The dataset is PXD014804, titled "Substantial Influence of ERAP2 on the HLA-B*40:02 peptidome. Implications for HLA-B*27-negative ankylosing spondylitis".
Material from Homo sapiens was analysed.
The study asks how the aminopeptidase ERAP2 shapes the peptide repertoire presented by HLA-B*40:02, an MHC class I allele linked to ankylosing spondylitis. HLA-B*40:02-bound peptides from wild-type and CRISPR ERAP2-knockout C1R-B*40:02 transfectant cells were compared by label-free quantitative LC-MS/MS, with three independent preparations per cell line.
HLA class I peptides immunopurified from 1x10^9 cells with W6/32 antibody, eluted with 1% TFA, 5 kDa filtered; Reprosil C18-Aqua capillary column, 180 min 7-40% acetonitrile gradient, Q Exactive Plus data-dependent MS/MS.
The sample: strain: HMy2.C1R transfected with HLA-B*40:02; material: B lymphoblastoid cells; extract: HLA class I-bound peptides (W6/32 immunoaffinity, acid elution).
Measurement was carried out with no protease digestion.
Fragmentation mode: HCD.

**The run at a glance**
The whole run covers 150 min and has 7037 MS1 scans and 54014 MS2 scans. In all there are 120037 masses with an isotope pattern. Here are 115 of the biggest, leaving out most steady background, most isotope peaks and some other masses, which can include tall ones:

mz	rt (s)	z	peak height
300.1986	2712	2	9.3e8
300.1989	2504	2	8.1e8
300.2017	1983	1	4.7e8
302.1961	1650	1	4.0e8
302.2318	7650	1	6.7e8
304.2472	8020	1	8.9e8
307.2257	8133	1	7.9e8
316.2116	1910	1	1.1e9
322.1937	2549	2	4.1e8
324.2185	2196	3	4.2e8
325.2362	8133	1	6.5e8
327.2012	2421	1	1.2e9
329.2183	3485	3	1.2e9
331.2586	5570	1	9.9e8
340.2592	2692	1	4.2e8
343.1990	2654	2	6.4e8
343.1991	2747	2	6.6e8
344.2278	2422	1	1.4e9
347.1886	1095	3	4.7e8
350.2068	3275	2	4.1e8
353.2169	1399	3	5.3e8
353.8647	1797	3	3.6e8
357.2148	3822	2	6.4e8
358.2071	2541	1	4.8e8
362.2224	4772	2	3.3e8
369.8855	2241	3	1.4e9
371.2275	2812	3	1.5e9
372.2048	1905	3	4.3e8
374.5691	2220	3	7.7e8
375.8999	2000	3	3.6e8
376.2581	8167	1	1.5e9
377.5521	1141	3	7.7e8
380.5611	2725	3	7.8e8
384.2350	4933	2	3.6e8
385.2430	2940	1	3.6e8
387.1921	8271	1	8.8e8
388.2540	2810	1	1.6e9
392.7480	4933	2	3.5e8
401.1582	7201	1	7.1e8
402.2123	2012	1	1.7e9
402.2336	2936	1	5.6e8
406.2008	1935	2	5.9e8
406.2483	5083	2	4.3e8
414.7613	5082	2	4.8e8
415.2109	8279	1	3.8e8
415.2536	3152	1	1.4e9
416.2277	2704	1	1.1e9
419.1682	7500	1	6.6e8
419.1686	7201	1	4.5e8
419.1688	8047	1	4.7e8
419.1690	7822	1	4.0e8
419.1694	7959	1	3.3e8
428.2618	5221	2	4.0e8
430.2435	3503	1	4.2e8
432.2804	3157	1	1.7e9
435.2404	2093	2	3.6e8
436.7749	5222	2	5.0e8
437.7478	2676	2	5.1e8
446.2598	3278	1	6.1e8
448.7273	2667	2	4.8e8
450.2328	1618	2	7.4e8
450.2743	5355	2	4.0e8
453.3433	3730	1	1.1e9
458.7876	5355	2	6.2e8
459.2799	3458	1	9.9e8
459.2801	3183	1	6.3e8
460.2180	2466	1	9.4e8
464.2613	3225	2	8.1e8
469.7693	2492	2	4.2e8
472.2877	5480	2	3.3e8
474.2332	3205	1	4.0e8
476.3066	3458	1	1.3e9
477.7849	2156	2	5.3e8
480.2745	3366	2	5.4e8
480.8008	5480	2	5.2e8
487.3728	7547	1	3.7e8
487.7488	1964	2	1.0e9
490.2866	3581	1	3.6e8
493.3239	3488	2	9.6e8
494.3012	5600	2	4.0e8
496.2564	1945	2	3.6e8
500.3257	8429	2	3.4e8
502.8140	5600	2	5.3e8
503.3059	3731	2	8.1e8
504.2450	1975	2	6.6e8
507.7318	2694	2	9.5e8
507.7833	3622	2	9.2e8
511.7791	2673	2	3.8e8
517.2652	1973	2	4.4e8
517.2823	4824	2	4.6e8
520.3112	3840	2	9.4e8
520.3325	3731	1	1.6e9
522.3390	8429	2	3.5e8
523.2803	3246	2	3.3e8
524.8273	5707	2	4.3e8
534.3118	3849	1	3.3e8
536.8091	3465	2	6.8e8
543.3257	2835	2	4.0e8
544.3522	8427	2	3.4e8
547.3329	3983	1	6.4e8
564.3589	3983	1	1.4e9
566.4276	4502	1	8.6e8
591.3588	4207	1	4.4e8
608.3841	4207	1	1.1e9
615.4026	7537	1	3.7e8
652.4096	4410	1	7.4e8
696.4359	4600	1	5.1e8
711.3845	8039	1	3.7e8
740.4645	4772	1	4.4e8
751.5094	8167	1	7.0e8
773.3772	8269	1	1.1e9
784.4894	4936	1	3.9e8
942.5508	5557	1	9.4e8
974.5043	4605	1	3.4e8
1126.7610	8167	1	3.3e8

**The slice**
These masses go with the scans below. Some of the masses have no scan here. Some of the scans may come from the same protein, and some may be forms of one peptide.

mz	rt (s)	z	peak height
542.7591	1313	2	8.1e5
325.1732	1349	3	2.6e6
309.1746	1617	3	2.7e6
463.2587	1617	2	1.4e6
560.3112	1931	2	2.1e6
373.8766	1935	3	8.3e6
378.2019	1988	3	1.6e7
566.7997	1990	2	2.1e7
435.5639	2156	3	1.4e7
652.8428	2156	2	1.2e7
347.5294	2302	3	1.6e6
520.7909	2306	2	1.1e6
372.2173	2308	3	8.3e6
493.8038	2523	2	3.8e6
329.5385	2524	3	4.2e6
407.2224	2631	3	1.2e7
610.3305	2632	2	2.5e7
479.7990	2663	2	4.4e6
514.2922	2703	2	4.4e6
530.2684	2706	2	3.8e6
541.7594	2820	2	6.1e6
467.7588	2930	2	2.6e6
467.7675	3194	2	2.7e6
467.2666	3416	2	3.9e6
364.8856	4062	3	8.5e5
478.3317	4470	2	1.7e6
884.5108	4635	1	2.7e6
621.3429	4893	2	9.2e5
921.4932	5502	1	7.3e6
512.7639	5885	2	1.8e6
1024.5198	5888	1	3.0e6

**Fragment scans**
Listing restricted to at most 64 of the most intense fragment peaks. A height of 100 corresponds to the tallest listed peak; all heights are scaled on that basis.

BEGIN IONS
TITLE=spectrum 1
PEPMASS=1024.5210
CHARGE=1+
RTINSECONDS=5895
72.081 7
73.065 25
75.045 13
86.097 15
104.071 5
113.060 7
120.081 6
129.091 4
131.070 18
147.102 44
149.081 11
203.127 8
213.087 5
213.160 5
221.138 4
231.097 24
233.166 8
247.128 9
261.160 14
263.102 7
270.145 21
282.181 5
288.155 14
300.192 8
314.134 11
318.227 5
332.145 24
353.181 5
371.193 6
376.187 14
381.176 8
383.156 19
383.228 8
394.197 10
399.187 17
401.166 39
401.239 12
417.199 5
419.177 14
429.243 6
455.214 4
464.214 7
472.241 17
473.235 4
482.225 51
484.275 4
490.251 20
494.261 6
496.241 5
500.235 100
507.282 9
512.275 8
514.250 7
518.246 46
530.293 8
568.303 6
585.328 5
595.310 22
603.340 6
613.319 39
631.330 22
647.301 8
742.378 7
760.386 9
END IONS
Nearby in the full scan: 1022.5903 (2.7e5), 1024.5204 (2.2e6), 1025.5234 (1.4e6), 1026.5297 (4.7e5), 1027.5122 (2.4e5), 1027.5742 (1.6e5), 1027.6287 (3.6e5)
Best match: TETSVIFDI - 0.99
Source protein: Regulator of MON1-CCZ1 complex (RMC1, Q96DM3)
Fragment ions:
m/z 247.13: y2
m/z 394.20: y3
m/z 507.28: y4
m/z 231.10: b2
m/z 332.15: b3
m/z 419.18: b4
m/z 518.25: b5
m/z 631.33: b6
m/z 376.19: y3-H2O
m/z 401.17: b4-H2O
m/z 500.24: b5-H2O
m/z 613.32: b6-H2O
m/z 760.39: b7-H2O
m/z 490.25: a5
m/z 213.16: internal VI
m/z 233.17: internal IF-CO
m/z 261.16: internal IF
m/z 263.10: internal FD
m/z 270.15: internal TSV-H2O
m/z 282.18: internal SVI-H2O
m/z 288.16: internal TSV
m/z 300.19: internal SVI
m/z 401.24: internal TSVI
m/z 417.20: internal ETSV
m/z 72.08: immonium V
m/z 86.10: immonium L/I
m/z 120.08: immonium F

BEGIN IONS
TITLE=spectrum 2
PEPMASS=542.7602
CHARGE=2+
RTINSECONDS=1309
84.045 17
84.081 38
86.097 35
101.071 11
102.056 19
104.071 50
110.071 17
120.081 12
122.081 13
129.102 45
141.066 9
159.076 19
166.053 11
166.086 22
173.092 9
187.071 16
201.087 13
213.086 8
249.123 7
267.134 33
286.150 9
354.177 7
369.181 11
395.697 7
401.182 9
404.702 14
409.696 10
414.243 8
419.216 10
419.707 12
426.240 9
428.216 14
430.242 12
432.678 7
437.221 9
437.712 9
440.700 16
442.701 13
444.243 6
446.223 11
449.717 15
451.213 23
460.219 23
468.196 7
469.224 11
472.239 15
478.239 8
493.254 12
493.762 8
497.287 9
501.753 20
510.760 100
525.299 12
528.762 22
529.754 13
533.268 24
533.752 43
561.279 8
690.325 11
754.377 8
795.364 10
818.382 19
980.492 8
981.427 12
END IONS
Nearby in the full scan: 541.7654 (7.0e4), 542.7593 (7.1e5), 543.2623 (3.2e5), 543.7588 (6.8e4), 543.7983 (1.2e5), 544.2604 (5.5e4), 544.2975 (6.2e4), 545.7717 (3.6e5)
Best match: REKM(+15.99)EQTF - 0.99
Source protein: Rho guanine nucleotide exchange factor TIAM2 (TIAM2, Q8IVF5)
Fragment ions:
m/z 166.09: y1
m/z 267.13: y2
m/z 286.15: b2
m/z 414.24: b3
m/z 561.28: b4
m/z 690.33: b5
m/z 818.38: b6
m/z 409.70: b6++
m/z 460.22: b7++
m/z 249.12: y2-H2O
m/z 401.18: b6-NH3++
m/z 451.21: b7-H2O++
m/z 510.76: p-CH4SO++
m/z 533.75: p-H2O++
m/z 84.05: immonium E-H2O
m/z 84.08: immonium K-NH3
m/z 101.07: immonium Q
m/z 102.06: immonium E
m/z 120.08: immonium F

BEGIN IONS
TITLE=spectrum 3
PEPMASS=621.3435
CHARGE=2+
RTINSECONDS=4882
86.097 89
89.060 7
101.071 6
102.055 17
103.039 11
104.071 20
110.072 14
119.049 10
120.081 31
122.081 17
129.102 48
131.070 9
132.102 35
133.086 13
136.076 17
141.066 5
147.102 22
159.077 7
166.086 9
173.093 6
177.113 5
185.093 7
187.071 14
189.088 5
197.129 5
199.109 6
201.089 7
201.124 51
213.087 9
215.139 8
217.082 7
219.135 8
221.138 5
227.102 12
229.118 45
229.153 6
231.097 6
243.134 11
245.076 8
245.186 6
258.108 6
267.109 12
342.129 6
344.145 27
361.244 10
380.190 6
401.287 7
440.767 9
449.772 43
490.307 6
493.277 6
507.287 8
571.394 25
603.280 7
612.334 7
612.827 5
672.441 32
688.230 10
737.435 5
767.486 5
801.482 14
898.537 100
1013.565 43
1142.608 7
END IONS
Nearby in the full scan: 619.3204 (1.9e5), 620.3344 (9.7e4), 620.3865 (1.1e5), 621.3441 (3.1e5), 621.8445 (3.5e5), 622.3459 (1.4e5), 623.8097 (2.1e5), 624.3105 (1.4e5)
Best match: VEDPETGLRLL - 0.99
Source protein: Plectin (PLEC, Q15149)
Fragment ions:
m/z 132.10: y1
m/z 245.19: y2
m/z 401.29: y3
m/z 571.39: y5
m/z 672.44: y6
m/z 801.48: y7
m/z 898.54: y8
m/z 449.77: y8++
m/z 1013.57: y9
m/z 507.29: y9++
m/z 1142.61: y10
m/z 229.12: b2
m/z 344.15: b3
m/z 440.77: y8-H2O++
m/z 201.12: a2
m/z 612.33: p-H2O++
m/z 612.83: p-NH3++
m/z 141.07: internal TG-H2O
m/z 159.08: internal TG
m/z 185.09: internal DP-CO
m/z 199.11: internal PE-CO
m/z 213.09: internal DP
m/z 217.08: internal ED-CO
m/z 227.10: internal PE
m/z 231.10: internal ET
m/z 245.08: internal ED
m/z 342.13: internal EDP
m/z 86.10: immonium L/I
m/z 102.06: immonium E

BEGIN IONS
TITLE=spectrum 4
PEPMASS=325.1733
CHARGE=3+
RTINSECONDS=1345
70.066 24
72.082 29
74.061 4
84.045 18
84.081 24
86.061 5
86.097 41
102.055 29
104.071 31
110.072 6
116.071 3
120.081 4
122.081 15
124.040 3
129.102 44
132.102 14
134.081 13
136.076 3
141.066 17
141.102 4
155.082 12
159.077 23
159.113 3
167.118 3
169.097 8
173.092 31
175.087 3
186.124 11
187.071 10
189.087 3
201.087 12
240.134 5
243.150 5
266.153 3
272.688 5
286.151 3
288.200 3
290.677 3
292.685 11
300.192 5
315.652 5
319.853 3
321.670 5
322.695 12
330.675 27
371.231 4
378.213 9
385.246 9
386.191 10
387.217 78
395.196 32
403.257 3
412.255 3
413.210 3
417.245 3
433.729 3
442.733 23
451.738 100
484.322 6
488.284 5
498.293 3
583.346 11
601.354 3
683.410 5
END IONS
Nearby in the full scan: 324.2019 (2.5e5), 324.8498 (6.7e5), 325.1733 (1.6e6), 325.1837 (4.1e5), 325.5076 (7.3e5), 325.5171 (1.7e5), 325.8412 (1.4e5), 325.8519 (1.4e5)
Best match: AEERERLA - 0.99
Source protein: Plectin (PLEC, Q15149)
Fragment ions:
m/z 488.28: y4
m/z 322.70: y5++
m/z 387.22: y6++
m/z 451.74: y7++
m/z 201.09: b2
m/z 386.19: b6++
m/z 442.73: b7++
m/z 378.21: y6-H2O++
m/z 433.73: b7-H2O++
m/z 173.09: a2
m/z 84.05: immonium E-H2O
m/z 86.10: immonium L/I
m/z 102.06: immonium E

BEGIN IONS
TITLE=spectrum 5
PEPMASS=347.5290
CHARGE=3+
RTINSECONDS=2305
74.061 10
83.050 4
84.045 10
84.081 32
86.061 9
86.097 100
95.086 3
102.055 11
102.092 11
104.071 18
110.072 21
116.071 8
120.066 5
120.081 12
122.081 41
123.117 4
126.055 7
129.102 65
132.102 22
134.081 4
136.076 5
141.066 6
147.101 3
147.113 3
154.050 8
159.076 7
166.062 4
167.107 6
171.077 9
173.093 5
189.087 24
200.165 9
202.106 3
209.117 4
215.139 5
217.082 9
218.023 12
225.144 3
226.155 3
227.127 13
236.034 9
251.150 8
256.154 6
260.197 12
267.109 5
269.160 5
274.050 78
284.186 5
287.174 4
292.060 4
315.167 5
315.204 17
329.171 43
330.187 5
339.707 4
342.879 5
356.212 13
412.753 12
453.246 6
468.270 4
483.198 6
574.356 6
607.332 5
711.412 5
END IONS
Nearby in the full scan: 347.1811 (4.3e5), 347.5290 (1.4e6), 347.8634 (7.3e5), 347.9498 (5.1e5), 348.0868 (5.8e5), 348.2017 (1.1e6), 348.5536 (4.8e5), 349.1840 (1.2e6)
Best match: SEIHNTVKI - 0.99
Source protein: Centromere/kinetochore protein zw10 homolog (ZW10, O43264)
Fragment ions:
m/z 132.10: y1
m/z 260.20: y2
m/z 574.36: y5
m/z 711.41: y6
m/z 356.21: y6++
m/z 412.75: y7++
m/z 217.08: b2
m/z 468.27: y8-H2O++
m/z 189.09: a2
m/z 315.17: internal NTV
m/z 74.06: immonium T
m/z 84.05: immonium E-H2O
m/z 84.08: immonium K-NH3
m/z 86.10: immonium L/I
m/z 102.06: immonium E
m/z 110.07: immonium H

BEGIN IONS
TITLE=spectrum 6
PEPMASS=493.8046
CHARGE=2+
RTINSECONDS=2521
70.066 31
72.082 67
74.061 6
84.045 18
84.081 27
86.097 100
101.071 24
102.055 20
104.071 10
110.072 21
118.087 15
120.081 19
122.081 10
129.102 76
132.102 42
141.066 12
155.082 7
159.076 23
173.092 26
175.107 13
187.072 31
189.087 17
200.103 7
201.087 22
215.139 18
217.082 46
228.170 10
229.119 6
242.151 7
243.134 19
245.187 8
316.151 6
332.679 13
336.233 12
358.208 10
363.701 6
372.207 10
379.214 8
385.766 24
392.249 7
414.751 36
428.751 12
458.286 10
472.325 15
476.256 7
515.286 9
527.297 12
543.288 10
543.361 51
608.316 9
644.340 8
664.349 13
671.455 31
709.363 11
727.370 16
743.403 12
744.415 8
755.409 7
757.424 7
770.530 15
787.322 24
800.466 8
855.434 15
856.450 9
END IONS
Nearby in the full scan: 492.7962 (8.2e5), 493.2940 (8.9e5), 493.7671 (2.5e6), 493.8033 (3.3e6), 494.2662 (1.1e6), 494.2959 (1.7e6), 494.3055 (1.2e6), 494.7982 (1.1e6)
Best match: SEVKALIRA - 0.98
Source protein: Centromere/kinetochore protein zw10 homolog (ZW10, O43264)
Fragment ions:
m/z 472.33: y4
m/z 543.36: y5
m/z 671.46: y6
m/z 336.23: y6++
m/z 770.53: y7
m/z 385.77: y7++
m/z 217.08: b2
m/z 316.15: b3
m/z 515.29: b5
m/z 189.09: a2
m/z 72.08: immonium V
m/z 84.05: immonium E-H2O
m/z 84.08: immonium K-NH3
m/z 86.10: immonium L/I
m/z 102.06: immonium E

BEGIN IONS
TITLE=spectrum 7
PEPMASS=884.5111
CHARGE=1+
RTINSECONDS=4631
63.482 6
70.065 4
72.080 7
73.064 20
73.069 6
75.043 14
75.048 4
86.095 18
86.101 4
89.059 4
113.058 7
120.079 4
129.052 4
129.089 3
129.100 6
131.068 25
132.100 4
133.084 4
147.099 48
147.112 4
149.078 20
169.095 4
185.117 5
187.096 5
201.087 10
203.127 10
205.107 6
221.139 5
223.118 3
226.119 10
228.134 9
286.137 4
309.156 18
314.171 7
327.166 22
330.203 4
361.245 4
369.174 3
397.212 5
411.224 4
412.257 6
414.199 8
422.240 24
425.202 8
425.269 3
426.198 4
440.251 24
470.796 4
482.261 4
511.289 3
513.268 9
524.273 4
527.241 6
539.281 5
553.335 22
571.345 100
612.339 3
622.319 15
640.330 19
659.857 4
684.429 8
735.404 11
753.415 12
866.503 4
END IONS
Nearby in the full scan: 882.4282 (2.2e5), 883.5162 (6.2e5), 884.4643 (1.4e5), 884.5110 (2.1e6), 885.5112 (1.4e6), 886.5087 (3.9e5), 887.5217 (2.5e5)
Best match: AEIPAGTIL - 0.99
Source protein: Ribonucleases P/MRP protein subunit POP1 (POP1, Q99575)
Fragment ions:
m/z 132.10: y1
m/z 571.35: y6
m/z 684.43: y7
m/z 201.09: b2
m/z 314.17: b3
m/z 411.22: b4
m/z 482.26: b5
m/z 539.28: b6
m/z 640.33: b7
m/z 753.42: b8
m/z 553.34: y6-H2O
m/z 622.32: b7-H2O
m/z 735.40: b8-H2O
m/z 511.29: a6
m/z 612.34: a7
m/z 866.50: p-H2O
m/z 226.12: internal PAG
m/z 327.17: internal PAGT
m/z 440.25: internal PAGTI
m/z 70.07: immonium P
m/z 86.10: immonium L/I

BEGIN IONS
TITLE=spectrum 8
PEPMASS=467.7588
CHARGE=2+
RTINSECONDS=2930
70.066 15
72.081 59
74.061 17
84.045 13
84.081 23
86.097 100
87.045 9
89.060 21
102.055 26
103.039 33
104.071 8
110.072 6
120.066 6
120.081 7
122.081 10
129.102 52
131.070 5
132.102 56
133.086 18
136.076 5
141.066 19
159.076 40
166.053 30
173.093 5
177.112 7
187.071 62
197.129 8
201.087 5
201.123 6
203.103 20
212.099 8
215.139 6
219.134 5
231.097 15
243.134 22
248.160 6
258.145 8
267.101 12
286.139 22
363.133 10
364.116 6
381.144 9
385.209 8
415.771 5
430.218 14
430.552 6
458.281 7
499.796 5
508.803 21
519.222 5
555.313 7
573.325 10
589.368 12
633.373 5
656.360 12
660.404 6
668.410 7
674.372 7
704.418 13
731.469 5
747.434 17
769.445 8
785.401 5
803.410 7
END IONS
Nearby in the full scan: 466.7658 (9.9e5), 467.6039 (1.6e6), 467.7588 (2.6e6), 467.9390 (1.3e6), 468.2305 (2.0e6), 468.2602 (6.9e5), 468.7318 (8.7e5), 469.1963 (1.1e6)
Best match: TEKTLTEL - 0.98
Source protein: Synaptosomal-associated protein 23 (SNAP23, O00161)
Fragment ions:
m/z 132.10: y1
m/z 704.42: y6
m/z 231.10: b2
m/z 573.33: b5
m/z 674.37: b6
m/z 803.41: b7
m/z 243.13: y2-H2O
m/z 555.31: b5-H2O
m/z 656.36: b6-H2O
m/z 785.40: b7-H2O
m/z 74.06: a1
m/z 203.10: a2
m/z 84.05: immonium E-H2O
m/z 84.08: immonium K-NH3
m/z 86.10: immonium L/I
m/z 102.06: immonium E

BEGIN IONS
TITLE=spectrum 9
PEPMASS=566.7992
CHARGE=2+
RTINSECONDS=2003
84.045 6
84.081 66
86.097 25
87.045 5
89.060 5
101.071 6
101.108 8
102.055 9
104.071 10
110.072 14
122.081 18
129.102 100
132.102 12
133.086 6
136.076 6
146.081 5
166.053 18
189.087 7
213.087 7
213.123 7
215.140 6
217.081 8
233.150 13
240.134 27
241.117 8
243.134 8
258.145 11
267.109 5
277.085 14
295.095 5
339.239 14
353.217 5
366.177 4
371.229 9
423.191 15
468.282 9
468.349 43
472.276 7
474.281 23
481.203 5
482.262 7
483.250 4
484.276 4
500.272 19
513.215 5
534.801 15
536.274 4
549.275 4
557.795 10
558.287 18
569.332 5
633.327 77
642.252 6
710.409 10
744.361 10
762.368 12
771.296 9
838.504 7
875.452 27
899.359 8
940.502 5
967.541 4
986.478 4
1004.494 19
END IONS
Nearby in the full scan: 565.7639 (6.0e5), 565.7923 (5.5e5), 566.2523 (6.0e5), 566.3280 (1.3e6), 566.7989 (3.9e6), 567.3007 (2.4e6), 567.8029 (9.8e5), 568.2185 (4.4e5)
Best match: KELEPLKEM(+15.99) - 0.99
Source protein: MOB kinase activator 3A (MOB3A, Q96BX8) (or a close relative)
Fragment ions:
m/z 166.05: y1
m/z 295.10: y2
m/z 423.19: y3
m/z 536.27: y4
m/z 633.33: y5
m/z 762.37: y6
m/z 875.45: y7
m/z 1004.49: y8
m/z 258.15: b2
m/z 371.23: b3
m/z 500.27: b4
m/z 710.41: b6
m/z 838.50: b7
m/z 967.54: b8
m/z 484.28: b8++
m/z 277.09: y2-H2O
m/z 569.33: y5-CH4SO
m/z 744.36: y6-H2O
m/z 940.50: y8-CH4SO
m/z 986.48: y8-H2O
m/z 240.13: b2-H2O
m/z 241.12: b2-NH3
m/z 353.22: b3-H2O
m/z 482.26: b4-H2O
m/z 483.25: b4-NH3
m/z 101.11: a1
m/z 472.28: a4
m/z 534.80: p-CH4SO++
m/z 557.80: p-H2O++
m/z 558.29: p-NH3++
m/z 215.14: internal EL-CO
m/z 243.13: internal EL
m/z 339.24: internal PLK
m/z 468.28: internal EPLK
m/z 84.05: immonium E-H2O
m/z 84.08: immonium K-NH3
m/z 86.10: immonium L/I
m/z 102.06: immonium E

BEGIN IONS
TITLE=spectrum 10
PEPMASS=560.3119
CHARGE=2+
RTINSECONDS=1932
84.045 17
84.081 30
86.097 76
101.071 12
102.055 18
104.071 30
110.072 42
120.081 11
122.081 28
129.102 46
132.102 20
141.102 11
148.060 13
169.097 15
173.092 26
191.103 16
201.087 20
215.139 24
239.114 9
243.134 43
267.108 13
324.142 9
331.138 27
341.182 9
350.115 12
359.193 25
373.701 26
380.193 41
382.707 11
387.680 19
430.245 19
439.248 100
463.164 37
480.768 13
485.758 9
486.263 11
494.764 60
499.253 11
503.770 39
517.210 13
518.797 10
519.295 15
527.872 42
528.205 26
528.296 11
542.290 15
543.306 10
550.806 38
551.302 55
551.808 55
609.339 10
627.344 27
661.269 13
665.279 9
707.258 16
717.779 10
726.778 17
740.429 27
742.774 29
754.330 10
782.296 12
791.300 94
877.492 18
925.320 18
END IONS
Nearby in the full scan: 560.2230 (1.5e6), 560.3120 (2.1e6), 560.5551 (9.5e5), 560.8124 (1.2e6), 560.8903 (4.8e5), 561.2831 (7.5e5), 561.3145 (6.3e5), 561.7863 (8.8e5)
Best match: LEHIKTHEL - 0.99
Source protein: Tyrosine-protein kinase CSK (CSK, P41240)
Fragment ions:
m/z 132.10: y1
m/z 499.25: y4
m/z 627.34: y5
m/z 740.43: y6
m/z 877.49: y7
m/z 439.25: y7++
m/z 503.77: y8++
m/z 243.13: b2
m/z 380.19: b3
m/z 430.25: b7++
m/z 494.76: b8++
m/z 609.34: y5-H2O
m/z 485.76: b8-H2O++
m/z 215.14: a2
m/z 551.30: p-H2O++
m/z 239.11: internal TH
m/z 267.11: internal EH
m/z 84.05: immonium E-H2O
m/z 84.08: immonium K-NH3
m/z 86.10: immonium L/I
m/z 102.06: immonium E
m/z 110.07: immonium H
m/z 486.26: b8-H2O++ isotope
m/z 551.81: p-H2O++ isotope

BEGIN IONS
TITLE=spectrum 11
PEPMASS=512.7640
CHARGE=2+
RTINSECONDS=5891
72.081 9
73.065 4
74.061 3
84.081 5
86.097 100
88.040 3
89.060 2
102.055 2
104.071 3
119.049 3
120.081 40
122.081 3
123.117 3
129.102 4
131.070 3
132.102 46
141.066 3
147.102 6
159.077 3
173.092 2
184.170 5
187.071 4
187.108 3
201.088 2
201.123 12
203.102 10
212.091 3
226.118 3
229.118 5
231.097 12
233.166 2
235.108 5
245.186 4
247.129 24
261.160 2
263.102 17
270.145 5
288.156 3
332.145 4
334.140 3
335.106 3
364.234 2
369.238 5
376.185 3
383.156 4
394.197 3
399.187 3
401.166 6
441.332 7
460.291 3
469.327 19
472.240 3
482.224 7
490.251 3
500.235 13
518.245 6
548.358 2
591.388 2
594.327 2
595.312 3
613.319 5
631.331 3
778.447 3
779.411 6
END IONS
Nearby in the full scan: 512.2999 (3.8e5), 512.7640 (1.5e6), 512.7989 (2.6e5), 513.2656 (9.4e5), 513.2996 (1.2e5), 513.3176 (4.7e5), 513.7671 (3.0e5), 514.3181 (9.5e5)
Same neutral mass as scan 1, in a different charge state and at about the same time. Recurring here: scan 1's b2, b3, b5, b6, y2 and y3.
Best match: TETSVIFDI - 0.99
Source protein: Regulator of MON1-CCZ1 complex (RMC1, Q96DM3)
Fragment ions:
m/z 132.10: y1
m/z 247.13: y2
m/z 394.20: y3
m/z 231.10: b2
m/z 332.15: b3
m/z 518.25: b5
m/z 631.33: b6
m/z 229.12: y2-H2O
m/z 376.19: y3-H2O
m/z 401.17: b4-H2O
m/z 500.24: b5-H2O
m/z 613.32: b6-H2O
m/z 74.06: a1
m/z 203.10: a2
m/z 490.25: a5
m/z 187.11: internal SV
m/z 233.17: internal IF-CO
m/z 235.11: internal FD-CO
m/z 261.16: internal IF
m/z 263.10: internal FD
m/z 270.15: internal TSV-H2O
m/z 288.16: internal TSV
m/z 72.08: immonium V
m/z 86.10: immonium L/I
m/z 88.04: immonium D
m/z 102.06: immonium E
m/z 120.08: immonium F

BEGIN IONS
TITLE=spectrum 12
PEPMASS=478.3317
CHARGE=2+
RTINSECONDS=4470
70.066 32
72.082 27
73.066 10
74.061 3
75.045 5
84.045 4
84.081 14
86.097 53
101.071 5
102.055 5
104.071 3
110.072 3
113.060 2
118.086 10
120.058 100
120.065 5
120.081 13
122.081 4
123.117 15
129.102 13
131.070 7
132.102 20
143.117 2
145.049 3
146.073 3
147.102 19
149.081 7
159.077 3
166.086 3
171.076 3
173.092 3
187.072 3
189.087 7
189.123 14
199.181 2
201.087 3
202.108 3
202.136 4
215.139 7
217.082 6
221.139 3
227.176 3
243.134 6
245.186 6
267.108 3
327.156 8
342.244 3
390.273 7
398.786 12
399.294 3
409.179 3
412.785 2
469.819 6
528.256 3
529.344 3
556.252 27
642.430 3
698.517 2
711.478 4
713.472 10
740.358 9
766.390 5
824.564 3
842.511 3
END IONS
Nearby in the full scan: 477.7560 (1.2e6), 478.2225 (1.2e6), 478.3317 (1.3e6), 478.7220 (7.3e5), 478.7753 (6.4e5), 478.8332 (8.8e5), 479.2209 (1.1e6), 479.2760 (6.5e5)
Best match: KELIKVLI - 0.30; KEVKLLLL - 0.10; KLKDLILL - 0.10
The evidence is split between these peptides.
Fragment ions, assuming the first:
m/z 132.10: y1
m/z 245.19: y2
m/z 698.52: y6
m/z 711.48: b6
m/z 824.56: b7
m/z 412.79: b7++
m/z 227.18: y2-H2O
m/z 469.82: p-NH3++
m/z 72.08: immonium V
m/z 84.05: immonium E-H2O
m/z 84.08: immonium K-NH3
m/z 86.10: immonium L/I
m/z 102.06: immonium E

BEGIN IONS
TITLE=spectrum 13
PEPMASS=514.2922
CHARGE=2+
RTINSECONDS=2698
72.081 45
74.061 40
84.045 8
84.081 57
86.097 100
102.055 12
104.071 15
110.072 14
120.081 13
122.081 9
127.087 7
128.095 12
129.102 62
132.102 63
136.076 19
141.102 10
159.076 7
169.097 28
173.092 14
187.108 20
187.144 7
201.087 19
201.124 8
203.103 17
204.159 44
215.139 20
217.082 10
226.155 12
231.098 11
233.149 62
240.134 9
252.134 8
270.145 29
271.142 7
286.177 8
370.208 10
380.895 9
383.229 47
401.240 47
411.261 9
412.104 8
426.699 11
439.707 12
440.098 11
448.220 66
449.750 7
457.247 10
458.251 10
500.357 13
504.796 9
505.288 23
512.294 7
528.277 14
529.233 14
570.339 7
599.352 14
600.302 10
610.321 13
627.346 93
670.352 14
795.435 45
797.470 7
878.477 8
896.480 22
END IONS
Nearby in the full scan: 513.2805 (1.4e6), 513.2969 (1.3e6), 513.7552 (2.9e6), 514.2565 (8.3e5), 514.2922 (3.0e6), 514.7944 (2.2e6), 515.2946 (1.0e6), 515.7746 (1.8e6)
Best match: KEAQAVPATL - 0.99
Source protein: Plectin (PLEC, Q15149)
Fragment ions:
m/z 132.10: y1
m/z 233.15: y2
m/z 401.24: y4
m/z 528.28: b5
m/z 627.35: b6
m/z 795.44: b8
m/z 896.48: b9
m/z 215.14: y2-H2O
m/z 286.18: y3-H2O
m/z 383.23: y4-H2O
m/z 240.13: b2-H2O
m/z 610.32: b6-NH3
m/z 878.48: b9-H2O
m/z 599.35: a6
m/z 505.29: p-H2O++
m/z 141.10: internal PA-CO
m/z 169.10: internal PA
m/z 173.09: internal AT
m/z 201.09: internal EA
m/z 252.13: internal PAT-H2O
m/z 270.15: internal PAT
m/z 271.14: internal AQA
m/z 370.21: internal AQAV
m/z 72.08: immonium V
m/z 74.06: immonium T
m/z 84.05: immonium E-H2O
m/z 84.08: immonium K-NH3
m/z 86.10: immonium L/I
m/z 102.06: immonium E

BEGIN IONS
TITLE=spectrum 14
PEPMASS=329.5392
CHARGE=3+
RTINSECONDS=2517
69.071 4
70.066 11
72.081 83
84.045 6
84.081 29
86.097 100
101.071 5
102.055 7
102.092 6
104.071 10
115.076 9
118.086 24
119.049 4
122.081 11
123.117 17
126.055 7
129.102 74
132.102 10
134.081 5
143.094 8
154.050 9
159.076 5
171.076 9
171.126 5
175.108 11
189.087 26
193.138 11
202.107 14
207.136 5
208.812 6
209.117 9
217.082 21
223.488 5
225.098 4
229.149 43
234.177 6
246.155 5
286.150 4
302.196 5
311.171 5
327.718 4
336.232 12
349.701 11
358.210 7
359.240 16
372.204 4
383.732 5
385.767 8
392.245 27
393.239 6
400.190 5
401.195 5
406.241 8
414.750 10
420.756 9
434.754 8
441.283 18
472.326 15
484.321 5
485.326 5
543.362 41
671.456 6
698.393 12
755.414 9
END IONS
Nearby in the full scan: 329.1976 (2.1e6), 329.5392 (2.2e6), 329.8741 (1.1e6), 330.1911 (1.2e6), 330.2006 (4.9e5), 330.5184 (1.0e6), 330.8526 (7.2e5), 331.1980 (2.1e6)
The same neutral mass as scan 6, in a different charge state and at about the same time. Shared peaks include that scan's b2, y4, y5, y6, y6++ and y7++.
Best match: SEVKALIRA - 0.99
Source protein: Centromere/kinetochore protein zw10 homolog (ZW10, O43264)
Fragment ions:
m/z 246.16: y2
m/z 359.24: y3
m/z 472.33: y4
m/z 543.36: y5
m/z 671.46: y6
m/z 336.23: y6++
m/z 385.77: y7++
m/z 217.08: b2
m/z 327.72: y6-NH3++
m/z 441.28: y8-H2O++
m/z 189.09: a2
m/z 72.08: immonium V
m/z 84.05: immonium E-H2O
m/z 84.08: immonium K-NH3
m/z 86.10: immonium L/I
m/z 102.06: immonium E

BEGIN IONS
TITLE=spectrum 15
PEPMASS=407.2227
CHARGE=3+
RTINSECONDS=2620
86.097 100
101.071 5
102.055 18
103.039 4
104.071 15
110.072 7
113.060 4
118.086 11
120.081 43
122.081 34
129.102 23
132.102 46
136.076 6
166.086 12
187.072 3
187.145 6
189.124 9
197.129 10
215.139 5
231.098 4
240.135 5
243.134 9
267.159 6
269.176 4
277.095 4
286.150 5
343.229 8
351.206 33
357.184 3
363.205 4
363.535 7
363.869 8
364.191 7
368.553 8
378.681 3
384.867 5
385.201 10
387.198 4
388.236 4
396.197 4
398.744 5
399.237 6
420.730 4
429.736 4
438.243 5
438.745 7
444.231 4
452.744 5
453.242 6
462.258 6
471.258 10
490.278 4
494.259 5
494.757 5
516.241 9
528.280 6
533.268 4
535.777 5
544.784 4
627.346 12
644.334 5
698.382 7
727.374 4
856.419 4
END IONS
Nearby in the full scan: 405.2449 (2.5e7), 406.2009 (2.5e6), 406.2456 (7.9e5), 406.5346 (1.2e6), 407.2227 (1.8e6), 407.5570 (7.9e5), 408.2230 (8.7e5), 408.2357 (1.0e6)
Best match: RETEKTLTEL - 0.99
Source protein: Synaptosomal-associated protein 23 (SNAP23, O00161)
Fragment ions:
m/z 132.10: y1
m/z 286.15: b2
m/z 387.20: b3
m/z 516.24: b4
m/z 644.33: b5
m/z 429.74: b7++
m/z 544.78: b9++
m/z 243.13: y2-H2O
m/z 727.37: b6-H2O
m/z 364.19: b6-H2O++
m/z 420.73: b7-H2O++
m/z 471.26: b8-H2O++
m/z 535.78: b9-H2O++
m/z 86.10: immonium L/I
m/z 102.06: immonium E

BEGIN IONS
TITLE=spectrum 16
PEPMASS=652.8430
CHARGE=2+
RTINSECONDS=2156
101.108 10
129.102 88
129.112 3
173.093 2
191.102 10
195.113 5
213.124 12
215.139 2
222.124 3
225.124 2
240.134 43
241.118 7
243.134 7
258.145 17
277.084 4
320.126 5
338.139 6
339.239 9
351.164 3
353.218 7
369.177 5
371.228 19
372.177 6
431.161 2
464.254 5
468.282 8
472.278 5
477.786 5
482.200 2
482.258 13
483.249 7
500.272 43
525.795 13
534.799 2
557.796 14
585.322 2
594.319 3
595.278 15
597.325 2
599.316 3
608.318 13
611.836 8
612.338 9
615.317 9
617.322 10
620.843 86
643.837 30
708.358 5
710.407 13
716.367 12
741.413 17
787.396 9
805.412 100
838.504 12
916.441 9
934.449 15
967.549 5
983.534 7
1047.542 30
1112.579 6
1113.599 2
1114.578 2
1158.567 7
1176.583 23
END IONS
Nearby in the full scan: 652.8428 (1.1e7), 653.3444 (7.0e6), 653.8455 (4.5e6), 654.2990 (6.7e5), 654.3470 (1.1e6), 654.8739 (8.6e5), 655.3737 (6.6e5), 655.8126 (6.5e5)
Against scan 9, this peptide measures about 172.09 Da heavier. Recurring here: scan 9's b2, b3, b4, b6, b7 and b8. Shifted by that mass: that scan's y1 to 338.14 (y3 here), y3 to 595.28 (y5 here), y4 to 708.36 (y6 here), y5 to 805.41 (y7 here), y6 to 934.45 (y8 here).
Best match: KELEPLKEM(+15.99)TA - 0.99
Source protein: MOB kinase activator 3A (MOB3A, Q96BX8)
Fragment ions:
m/z 191.10: y2
m/z 338.14: y3
m/z 595.28: y5
m/z 708.36: y6
m/z 805.41: y7
m/z 934.45: y8
m/z 1047.54: y9
m/z 1176.58: y10
m/z 258.15: b2
m/z 371.23: b3
m/z 500.27: b4
m/z 597.33: b5
m/z 710.41: b6
m/z 838.50: b7
m/z 967.55: b8
m/z 1114.58: b9
m/z 557.80: b9++
m/z 608.32: b10++
m/z 173.09: y2-H2O
m/z 320.13: y3-H2O
m/z 741.41: y7-CH4SO
m/z 787.40: y7-H2O
m/z 916.44: y8-H2O
m/z 1112.58: y10-CH4SO
m/z 1158.57: y10-H2O
m/z 240.13: b2-H2O
m/z 241.12: b2-NH3
m/z 353.22: b3-H2O
m/z 482.26: b4-H2O
m/z 483.25: b4-NH3
m/z 599.32: b10-H2O++
m/z 101.11: a1
m/z 472.28: a4
m/z 620.84: p-CH4SO++
m/z 643.84: p-H2O++
m/z 215.14: internal EL-CO
m/z 225.12: internal EL-H2O
m/z 243.13: internal EL
m/z 277.08: internal EM(+15.99)
m/z 339.24: internal PLK
m/z 372.18: internal ELE
m/z 468.28: internal EPLK
m/z 615.32: internal PLKEM(+15.99)
m/z 716.37: internal PLKEM(+15.99)T

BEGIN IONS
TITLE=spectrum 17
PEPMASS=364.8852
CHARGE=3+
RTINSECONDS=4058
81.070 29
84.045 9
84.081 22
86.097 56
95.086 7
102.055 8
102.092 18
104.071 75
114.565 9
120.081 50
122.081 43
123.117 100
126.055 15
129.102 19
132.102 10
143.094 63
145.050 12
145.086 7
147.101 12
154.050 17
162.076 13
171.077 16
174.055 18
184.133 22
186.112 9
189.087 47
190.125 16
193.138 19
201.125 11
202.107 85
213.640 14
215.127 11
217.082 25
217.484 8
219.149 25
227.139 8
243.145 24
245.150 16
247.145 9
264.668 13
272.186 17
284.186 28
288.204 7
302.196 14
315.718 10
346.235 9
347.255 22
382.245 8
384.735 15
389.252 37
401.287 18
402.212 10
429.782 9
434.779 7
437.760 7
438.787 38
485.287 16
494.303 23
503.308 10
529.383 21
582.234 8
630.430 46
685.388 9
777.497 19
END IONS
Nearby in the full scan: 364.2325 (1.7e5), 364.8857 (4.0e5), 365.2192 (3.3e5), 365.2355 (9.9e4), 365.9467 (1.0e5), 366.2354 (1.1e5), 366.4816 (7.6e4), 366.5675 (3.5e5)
Best match: SEVFTKIRL - 0.99
Source protein: Centromere/kinetochore protein zw10 homolog (ZW10, O43264)
Fragment ions:
m/z 132.10: y1
m/z 288.20: y2
m/z 401.29: y3
m/z 529.38: y4
m/z 630.43: y5
m/z 315.72: y5++
m/z 777.50: y6
m/z 389.25: y6++
m/z 438.79: y7++
m/z 503.31: y8++
m/z 217.08: b2
m/z 429.78: y7-H2O++
m/z 494.30: y8-H2O++
m/z 189.09: a2
m/z 84.05: immonium E-H2O
m/z 84.08: immonium K-NH3
m/z 86.10: immonium L/I
m/z 102.06: immonium E
m/z 120.08: immonium F

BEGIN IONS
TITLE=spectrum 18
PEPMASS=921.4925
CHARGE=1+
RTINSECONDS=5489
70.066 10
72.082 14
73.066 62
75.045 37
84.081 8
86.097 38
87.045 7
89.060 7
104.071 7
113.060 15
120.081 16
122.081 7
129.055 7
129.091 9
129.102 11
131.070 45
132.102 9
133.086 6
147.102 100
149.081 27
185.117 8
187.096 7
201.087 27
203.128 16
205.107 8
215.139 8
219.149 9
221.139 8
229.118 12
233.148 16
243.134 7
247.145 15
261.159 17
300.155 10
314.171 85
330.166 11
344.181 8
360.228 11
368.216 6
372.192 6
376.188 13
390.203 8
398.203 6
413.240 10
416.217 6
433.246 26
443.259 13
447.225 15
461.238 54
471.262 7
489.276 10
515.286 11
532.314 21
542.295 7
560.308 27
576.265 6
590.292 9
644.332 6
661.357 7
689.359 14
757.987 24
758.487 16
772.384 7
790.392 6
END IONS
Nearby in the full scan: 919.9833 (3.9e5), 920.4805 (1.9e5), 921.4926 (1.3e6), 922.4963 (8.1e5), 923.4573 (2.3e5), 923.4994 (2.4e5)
Best match: AELFVETI - 0.99
Source protein: DNA polymerase epsilon subunit 4 (POLE4, Q9NR33)
Fragment ions:
m/z 132.10: y1
m/z 233.15: y2
m/z 201.09: b2
m/z 314.17: b3
m/z 461.24: b4
m/z 560.31: b5
m/z 689.36: b6
m/z 790.39: b7
m/z 215.14: y2-H2O
m/z 344.18: y3-H2O
m/z 542.30: b5-H2O
m/z 772.38: b7-H2O
m/z 433.25: a4
m/z 532.31: a5
m/z 661.36: a6
m/z 330.17: internal VET
m/z 360.23: internal LFV
m/z 372.19: internal ELF-H2O
m/z 376.19: internal FVE
m/z 390.20: internal ELF
m/z 72.08: immonium V
m/z 86.10: immonium L/I
m/z 120.08: immonium F

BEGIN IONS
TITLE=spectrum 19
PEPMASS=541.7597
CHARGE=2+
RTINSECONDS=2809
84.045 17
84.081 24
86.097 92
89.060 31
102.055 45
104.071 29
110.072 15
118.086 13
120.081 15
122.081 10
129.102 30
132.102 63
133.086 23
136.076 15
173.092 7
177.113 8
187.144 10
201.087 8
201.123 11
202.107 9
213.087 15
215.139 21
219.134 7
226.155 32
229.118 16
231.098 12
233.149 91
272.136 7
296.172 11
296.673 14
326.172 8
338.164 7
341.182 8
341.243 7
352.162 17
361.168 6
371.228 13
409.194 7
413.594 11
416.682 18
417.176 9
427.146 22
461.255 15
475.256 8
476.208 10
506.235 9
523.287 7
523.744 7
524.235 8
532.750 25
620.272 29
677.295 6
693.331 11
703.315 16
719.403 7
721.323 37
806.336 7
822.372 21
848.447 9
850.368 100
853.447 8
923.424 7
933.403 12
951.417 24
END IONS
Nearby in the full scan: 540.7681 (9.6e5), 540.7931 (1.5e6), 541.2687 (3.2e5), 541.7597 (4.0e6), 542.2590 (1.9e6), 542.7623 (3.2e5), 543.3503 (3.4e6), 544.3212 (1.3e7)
Best match: RDFSNTETL - 0.90
Source protein: Ubiquitin carboxyl-terminal hydrolase 46 (USP46, P62068)
Fragment ions:
m/z 132.10: y1
m/z 233.15: y2
m/z 272.14: b2
m/z 506.24: b4
m/z 620.27: b5
m/z 721.32: b6
m/z 361.17: b6++
m/z 850.37: b7
m/z 951.42: b8
m/z 476.21: b8++
m/z 215.14: y2-H2O
m/z 703.32: b6-H2O
m/z 352.16: b6-H2O++
m/z 416.68: b7-H2O++
m/z 417.18: b7-NH3++
m/z 933.40: b8-H2O
m/z 693.33: a6
m/z 822.37: a7
m/z 923.42: a8
m/z 532.75: p-H2O++
m/z 213.09: internal TE-H2O
m/z 231.10: internal TE
m/z 84.05: immonium E-H2O
m/z 86.10: immonium L/I
m/z 102.06: immonium E
m/z 120.08: immonium F

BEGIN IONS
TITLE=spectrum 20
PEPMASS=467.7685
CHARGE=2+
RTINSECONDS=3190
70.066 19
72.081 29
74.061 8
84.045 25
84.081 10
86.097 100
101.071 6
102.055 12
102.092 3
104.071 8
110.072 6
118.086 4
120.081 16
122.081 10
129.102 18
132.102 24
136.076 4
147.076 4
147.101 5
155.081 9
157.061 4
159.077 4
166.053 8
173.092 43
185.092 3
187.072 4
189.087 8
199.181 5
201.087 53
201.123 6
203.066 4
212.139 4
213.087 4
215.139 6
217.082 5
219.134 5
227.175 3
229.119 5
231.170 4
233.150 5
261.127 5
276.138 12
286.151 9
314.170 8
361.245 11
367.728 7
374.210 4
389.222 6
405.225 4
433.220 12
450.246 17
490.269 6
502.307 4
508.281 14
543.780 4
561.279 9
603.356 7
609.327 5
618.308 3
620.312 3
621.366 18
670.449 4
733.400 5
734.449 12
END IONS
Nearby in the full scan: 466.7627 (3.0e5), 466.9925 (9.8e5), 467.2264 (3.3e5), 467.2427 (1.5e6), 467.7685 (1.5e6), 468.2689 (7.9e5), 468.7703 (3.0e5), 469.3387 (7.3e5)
Best match: AEILM(+15.99)KTL - 0.99
Source protein: Probable E3 ubiquitin-protein ligase HERC1 (HERC1, Q15751)
Fragment ions:
m/z 132.10: y1
m/z 233.15: y2
m/z 361.25: y3
m/z 508.28: y4
m/z 621.37: y5
m/z 734.45: y6
m/z 367.73: y6++
m/z 201.09: b2
m/z 314.17: b3
m/z 215.14: y2-H2O
m/z 490.27: y4-H2O
m/z 603.36: y5-H2O
m/z 670.45: y6-CH4SO
m/z 173.09: a2
m/z 199.18: internal IL-CO
m/z 227.18: internal IL
m/z 261.13: internal LM(+15.99)
m/z 276.14: internal M(+15.99)K
m/z 374.21: internal ILM(+15.99)
m/z 389.22: internal LM(+15.99)K
m/z 502.31: internal ILM(+15.99)K
m/z 74.06: immonium T
m/z 84.05: immonium E-H2O
m/z 84.08: immonium K-NH3
m/z 86.10: immonium L/I
m/z 102.06: immonium E

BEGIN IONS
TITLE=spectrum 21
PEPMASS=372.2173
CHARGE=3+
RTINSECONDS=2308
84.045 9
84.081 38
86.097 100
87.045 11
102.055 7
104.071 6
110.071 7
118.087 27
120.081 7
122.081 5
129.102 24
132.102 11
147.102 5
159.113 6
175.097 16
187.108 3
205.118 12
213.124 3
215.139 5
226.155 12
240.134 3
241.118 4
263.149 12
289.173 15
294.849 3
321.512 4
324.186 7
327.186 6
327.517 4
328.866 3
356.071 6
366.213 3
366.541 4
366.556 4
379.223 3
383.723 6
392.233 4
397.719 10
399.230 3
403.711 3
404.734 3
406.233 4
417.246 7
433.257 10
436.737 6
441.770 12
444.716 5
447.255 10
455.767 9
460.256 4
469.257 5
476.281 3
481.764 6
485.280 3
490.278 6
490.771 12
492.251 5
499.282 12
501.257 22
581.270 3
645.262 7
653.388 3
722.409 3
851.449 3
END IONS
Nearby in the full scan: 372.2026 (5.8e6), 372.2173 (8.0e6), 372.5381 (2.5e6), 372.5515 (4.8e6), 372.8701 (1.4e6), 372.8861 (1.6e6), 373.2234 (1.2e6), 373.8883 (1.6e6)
Best match: KELHRFVSV - 0.90
Source protein: Protein YIF1A (YIF1A, O95070)
Fragment ions:
m/z 118.09: y1
m/z 205.12: y2
m/z 406.23: b6++
m/z 455.77: b7++
m/z 499.28: b8++
m/z 187.11: y2-H2O
m/z 240.13: b2-H2O
m/z 241.12: b2-NH3
m/z 490.28: b4-H2O
m/z 324.19: b5-NH3++
m/z 397.72: b6-NH3++
m/z 447.26: b7-NH3++
m/z 490.77: b8-NH3++
m/z 366.21: p-H2O+++
m/z 366.54: p-NH3+++
m/z 84.05: immonium E-H2O
m/z 84.08: immonium K-NH3
m/z 86.10: immonium L/I
m/z 102.06: immonium E
m/z 110.07: immonium H
m/z 120.08: immonium F

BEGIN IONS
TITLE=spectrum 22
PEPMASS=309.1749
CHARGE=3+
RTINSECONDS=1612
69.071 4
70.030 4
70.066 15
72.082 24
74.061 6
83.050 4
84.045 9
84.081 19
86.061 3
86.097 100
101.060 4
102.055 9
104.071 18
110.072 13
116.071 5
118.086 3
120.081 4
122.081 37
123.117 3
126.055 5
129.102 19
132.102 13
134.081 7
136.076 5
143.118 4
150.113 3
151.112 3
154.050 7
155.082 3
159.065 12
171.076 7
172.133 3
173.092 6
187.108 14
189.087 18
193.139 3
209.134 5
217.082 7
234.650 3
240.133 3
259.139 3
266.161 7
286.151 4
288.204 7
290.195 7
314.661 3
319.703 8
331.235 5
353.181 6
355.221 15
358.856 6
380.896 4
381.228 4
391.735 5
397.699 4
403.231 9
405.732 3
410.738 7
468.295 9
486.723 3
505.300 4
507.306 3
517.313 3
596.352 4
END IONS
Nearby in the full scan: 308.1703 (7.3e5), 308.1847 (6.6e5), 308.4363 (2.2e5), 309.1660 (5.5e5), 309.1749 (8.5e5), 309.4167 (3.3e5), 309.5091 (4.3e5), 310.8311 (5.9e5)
Best match: SEAGIHKAL - 0.99
Source protein: Interactor protein for cytohesin exchange factors 1 (IPCEF1, Q8WWN9) (or a close relative)
Fragment ions:
m/z 132.10: y1
m/z 331.24: y3
m/z 468.30: y4
m/z 234.65: y4++
m/z 319.70: y6++
m/z 355.22: y7++
m/z 217.08: b2
m/z 410.74: y8-H2O++
m/z 189.09: a2
m/z 84.05: immonium E-H2O
m/z 84.08: immonium K-NH3
m/z 86.10: immonium L/I
m/z 102.06: immonium E
m/z 110.07: immonium H

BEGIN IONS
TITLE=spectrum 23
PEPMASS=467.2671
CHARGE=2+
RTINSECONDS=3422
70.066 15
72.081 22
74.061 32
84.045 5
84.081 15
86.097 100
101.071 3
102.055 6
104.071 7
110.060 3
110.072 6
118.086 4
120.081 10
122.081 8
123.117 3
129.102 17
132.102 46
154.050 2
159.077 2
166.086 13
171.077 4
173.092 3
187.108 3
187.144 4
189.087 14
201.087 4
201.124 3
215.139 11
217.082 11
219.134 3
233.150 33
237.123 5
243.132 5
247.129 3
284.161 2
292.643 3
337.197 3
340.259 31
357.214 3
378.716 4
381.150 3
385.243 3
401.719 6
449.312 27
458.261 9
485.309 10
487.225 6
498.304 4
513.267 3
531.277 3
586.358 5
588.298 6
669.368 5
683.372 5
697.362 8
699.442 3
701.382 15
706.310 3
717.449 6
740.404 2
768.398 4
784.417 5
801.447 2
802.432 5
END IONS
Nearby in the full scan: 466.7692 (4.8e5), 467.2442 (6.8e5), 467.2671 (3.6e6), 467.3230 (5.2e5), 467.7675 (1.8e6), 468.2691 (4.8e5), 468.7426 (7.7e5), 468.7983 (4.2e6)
Best match: SEKSVGLTL - 0.99
Source protein: Rho guanine nucleotide exchange factor TIAM2 (TIAM2, Q8IVF5)
Fragment ions:
m/z 132.10: y1
m/z 233.15: y2
m/z 717.45: y7
m/z 217.08: b2
m/z 531.28: b5
m/z 588.30: b6
m/z 701.38: b7
m/z 802.43: b8
m/z 401.72: b8++
m/z 215.14: y2-H2O
m/z 385.24: y4-H2O
m/z 699.44: y7-H2O
m/z 513.27: b5-H2O
m/z 683.37: b7-H2O
m/z 784.42: b8-H2O
m/z 189.09: a2
m/z 458.26: p-H2O++
m/z 187.11: internal SV
m/z 357.21: internal SVGL
m/z 72.08: immonium V
m/z 74.06: immonium T
m/z 84.05: immonium E-H2O
m/z 84.08: immonium K-NH3
m/z 86.10: immonium L/I
m/z 102.06: immonium E

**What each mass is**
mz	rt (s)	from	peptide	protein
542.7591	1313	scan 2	REKM(+15.99)EQTF	TIAM2
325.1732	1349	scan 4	AEERERLA	PLEC
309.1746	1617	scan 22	SEAGIHKAL	IPCEF1 (or a close relative)
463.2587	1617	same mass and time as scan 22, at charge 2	SEAGIHKAL	IPCEF1 (or a close relative)
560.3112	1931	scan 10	LEHIKTHEL	CSK
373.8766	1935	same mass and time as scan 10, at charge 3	LEHIKTHEL	CSK
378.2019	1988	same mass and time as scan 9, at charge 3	KELEPLKEM(+15.99)	MOB3A (or a close relative)
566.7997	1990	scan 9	KELEPLKEM(+15.99)	MOB3A (or a close relative)
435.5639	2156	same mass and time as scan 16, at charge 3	KELEPLKEM(+15.99)TA	MOB3A
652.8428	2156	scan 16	KELEPLKEM(+15.99)TA	MOB3A
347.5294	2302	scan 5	SEIHNTVKI	ZW10
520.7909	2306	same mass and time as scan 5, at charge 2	SEIHNTVKI	ZW10
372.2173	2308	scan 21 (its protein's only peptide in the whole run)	KELHRFVSV	YIF1A (rests on one peptide)
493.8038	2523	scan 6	SEVKALIRA	ZW10
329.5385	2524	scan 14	SEVKALIRA	ZW10
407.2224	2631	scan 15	RETEKTLTEL	SNAP23
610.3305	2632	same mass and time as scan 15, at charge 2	RETEKTLTEL	SNAP23
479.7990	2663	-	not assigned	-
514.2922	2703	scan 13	KEAQAVPATL	PLEC
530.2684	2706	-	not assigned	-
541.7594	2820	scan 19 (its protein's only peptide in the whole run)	RDFSNTETL	USP46 (rests on one peptide)
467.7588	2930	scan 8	TEKTLTEL	SNAP23
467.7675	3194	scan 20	AEILM(+15.99)KTL	HERC1
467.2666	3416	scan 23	SEKSVGLTL	TIAM2
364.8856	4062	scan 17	SEVFTKIRL	ZW10
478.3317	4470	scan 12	KELIKVLI (only a guess)	-
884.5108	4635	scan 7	AEIPAGTIL	POP1
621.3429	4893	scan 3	VEDPETGLRLL	PLEC
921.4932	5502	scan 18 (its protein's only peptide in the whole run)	AELFVETI	POLE4 (rests on one peptide)
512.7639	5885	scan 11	TETSVIFDI	RMC1
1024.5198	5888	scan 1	TETSVIFDI	RMC1

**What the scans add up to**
- Scans 2 and 23: 2 peptides of Rho guanine nucleotide exchange factor TIAM2 (TIAM2, Q8IVF5). These scans cover residues 962-970 and 1048-1055 of its 1701 residues.
- Scans 3, 4 and 13: 3 peptides of Plectin (PLEC, Q15149). These scans cover residues 1250-1259, 1493-1500 and 3668-3678 of its 4684 residues.
- Scans 5, 6, 14 and 17: 3 peptides of Centromere/kinetochore protein zw10 homolog (ZW10, O43264). These scans cover residues 290-298, 417-425 and 755-763 of its 779 residues.
- Scans 8 and 15: 2 peptides of Synaptosomal-associated protein 23 (SNAP23, O00161). These scans cover residues 67-76 of its 211 residues.
- Scans 9 and 16: 2 peptides of MOB kinase activator 3A (MOB3A, Q96BX8). These scans cover residues 203-213 of its 217 residues. 1 of the peptides could also come from a close relative.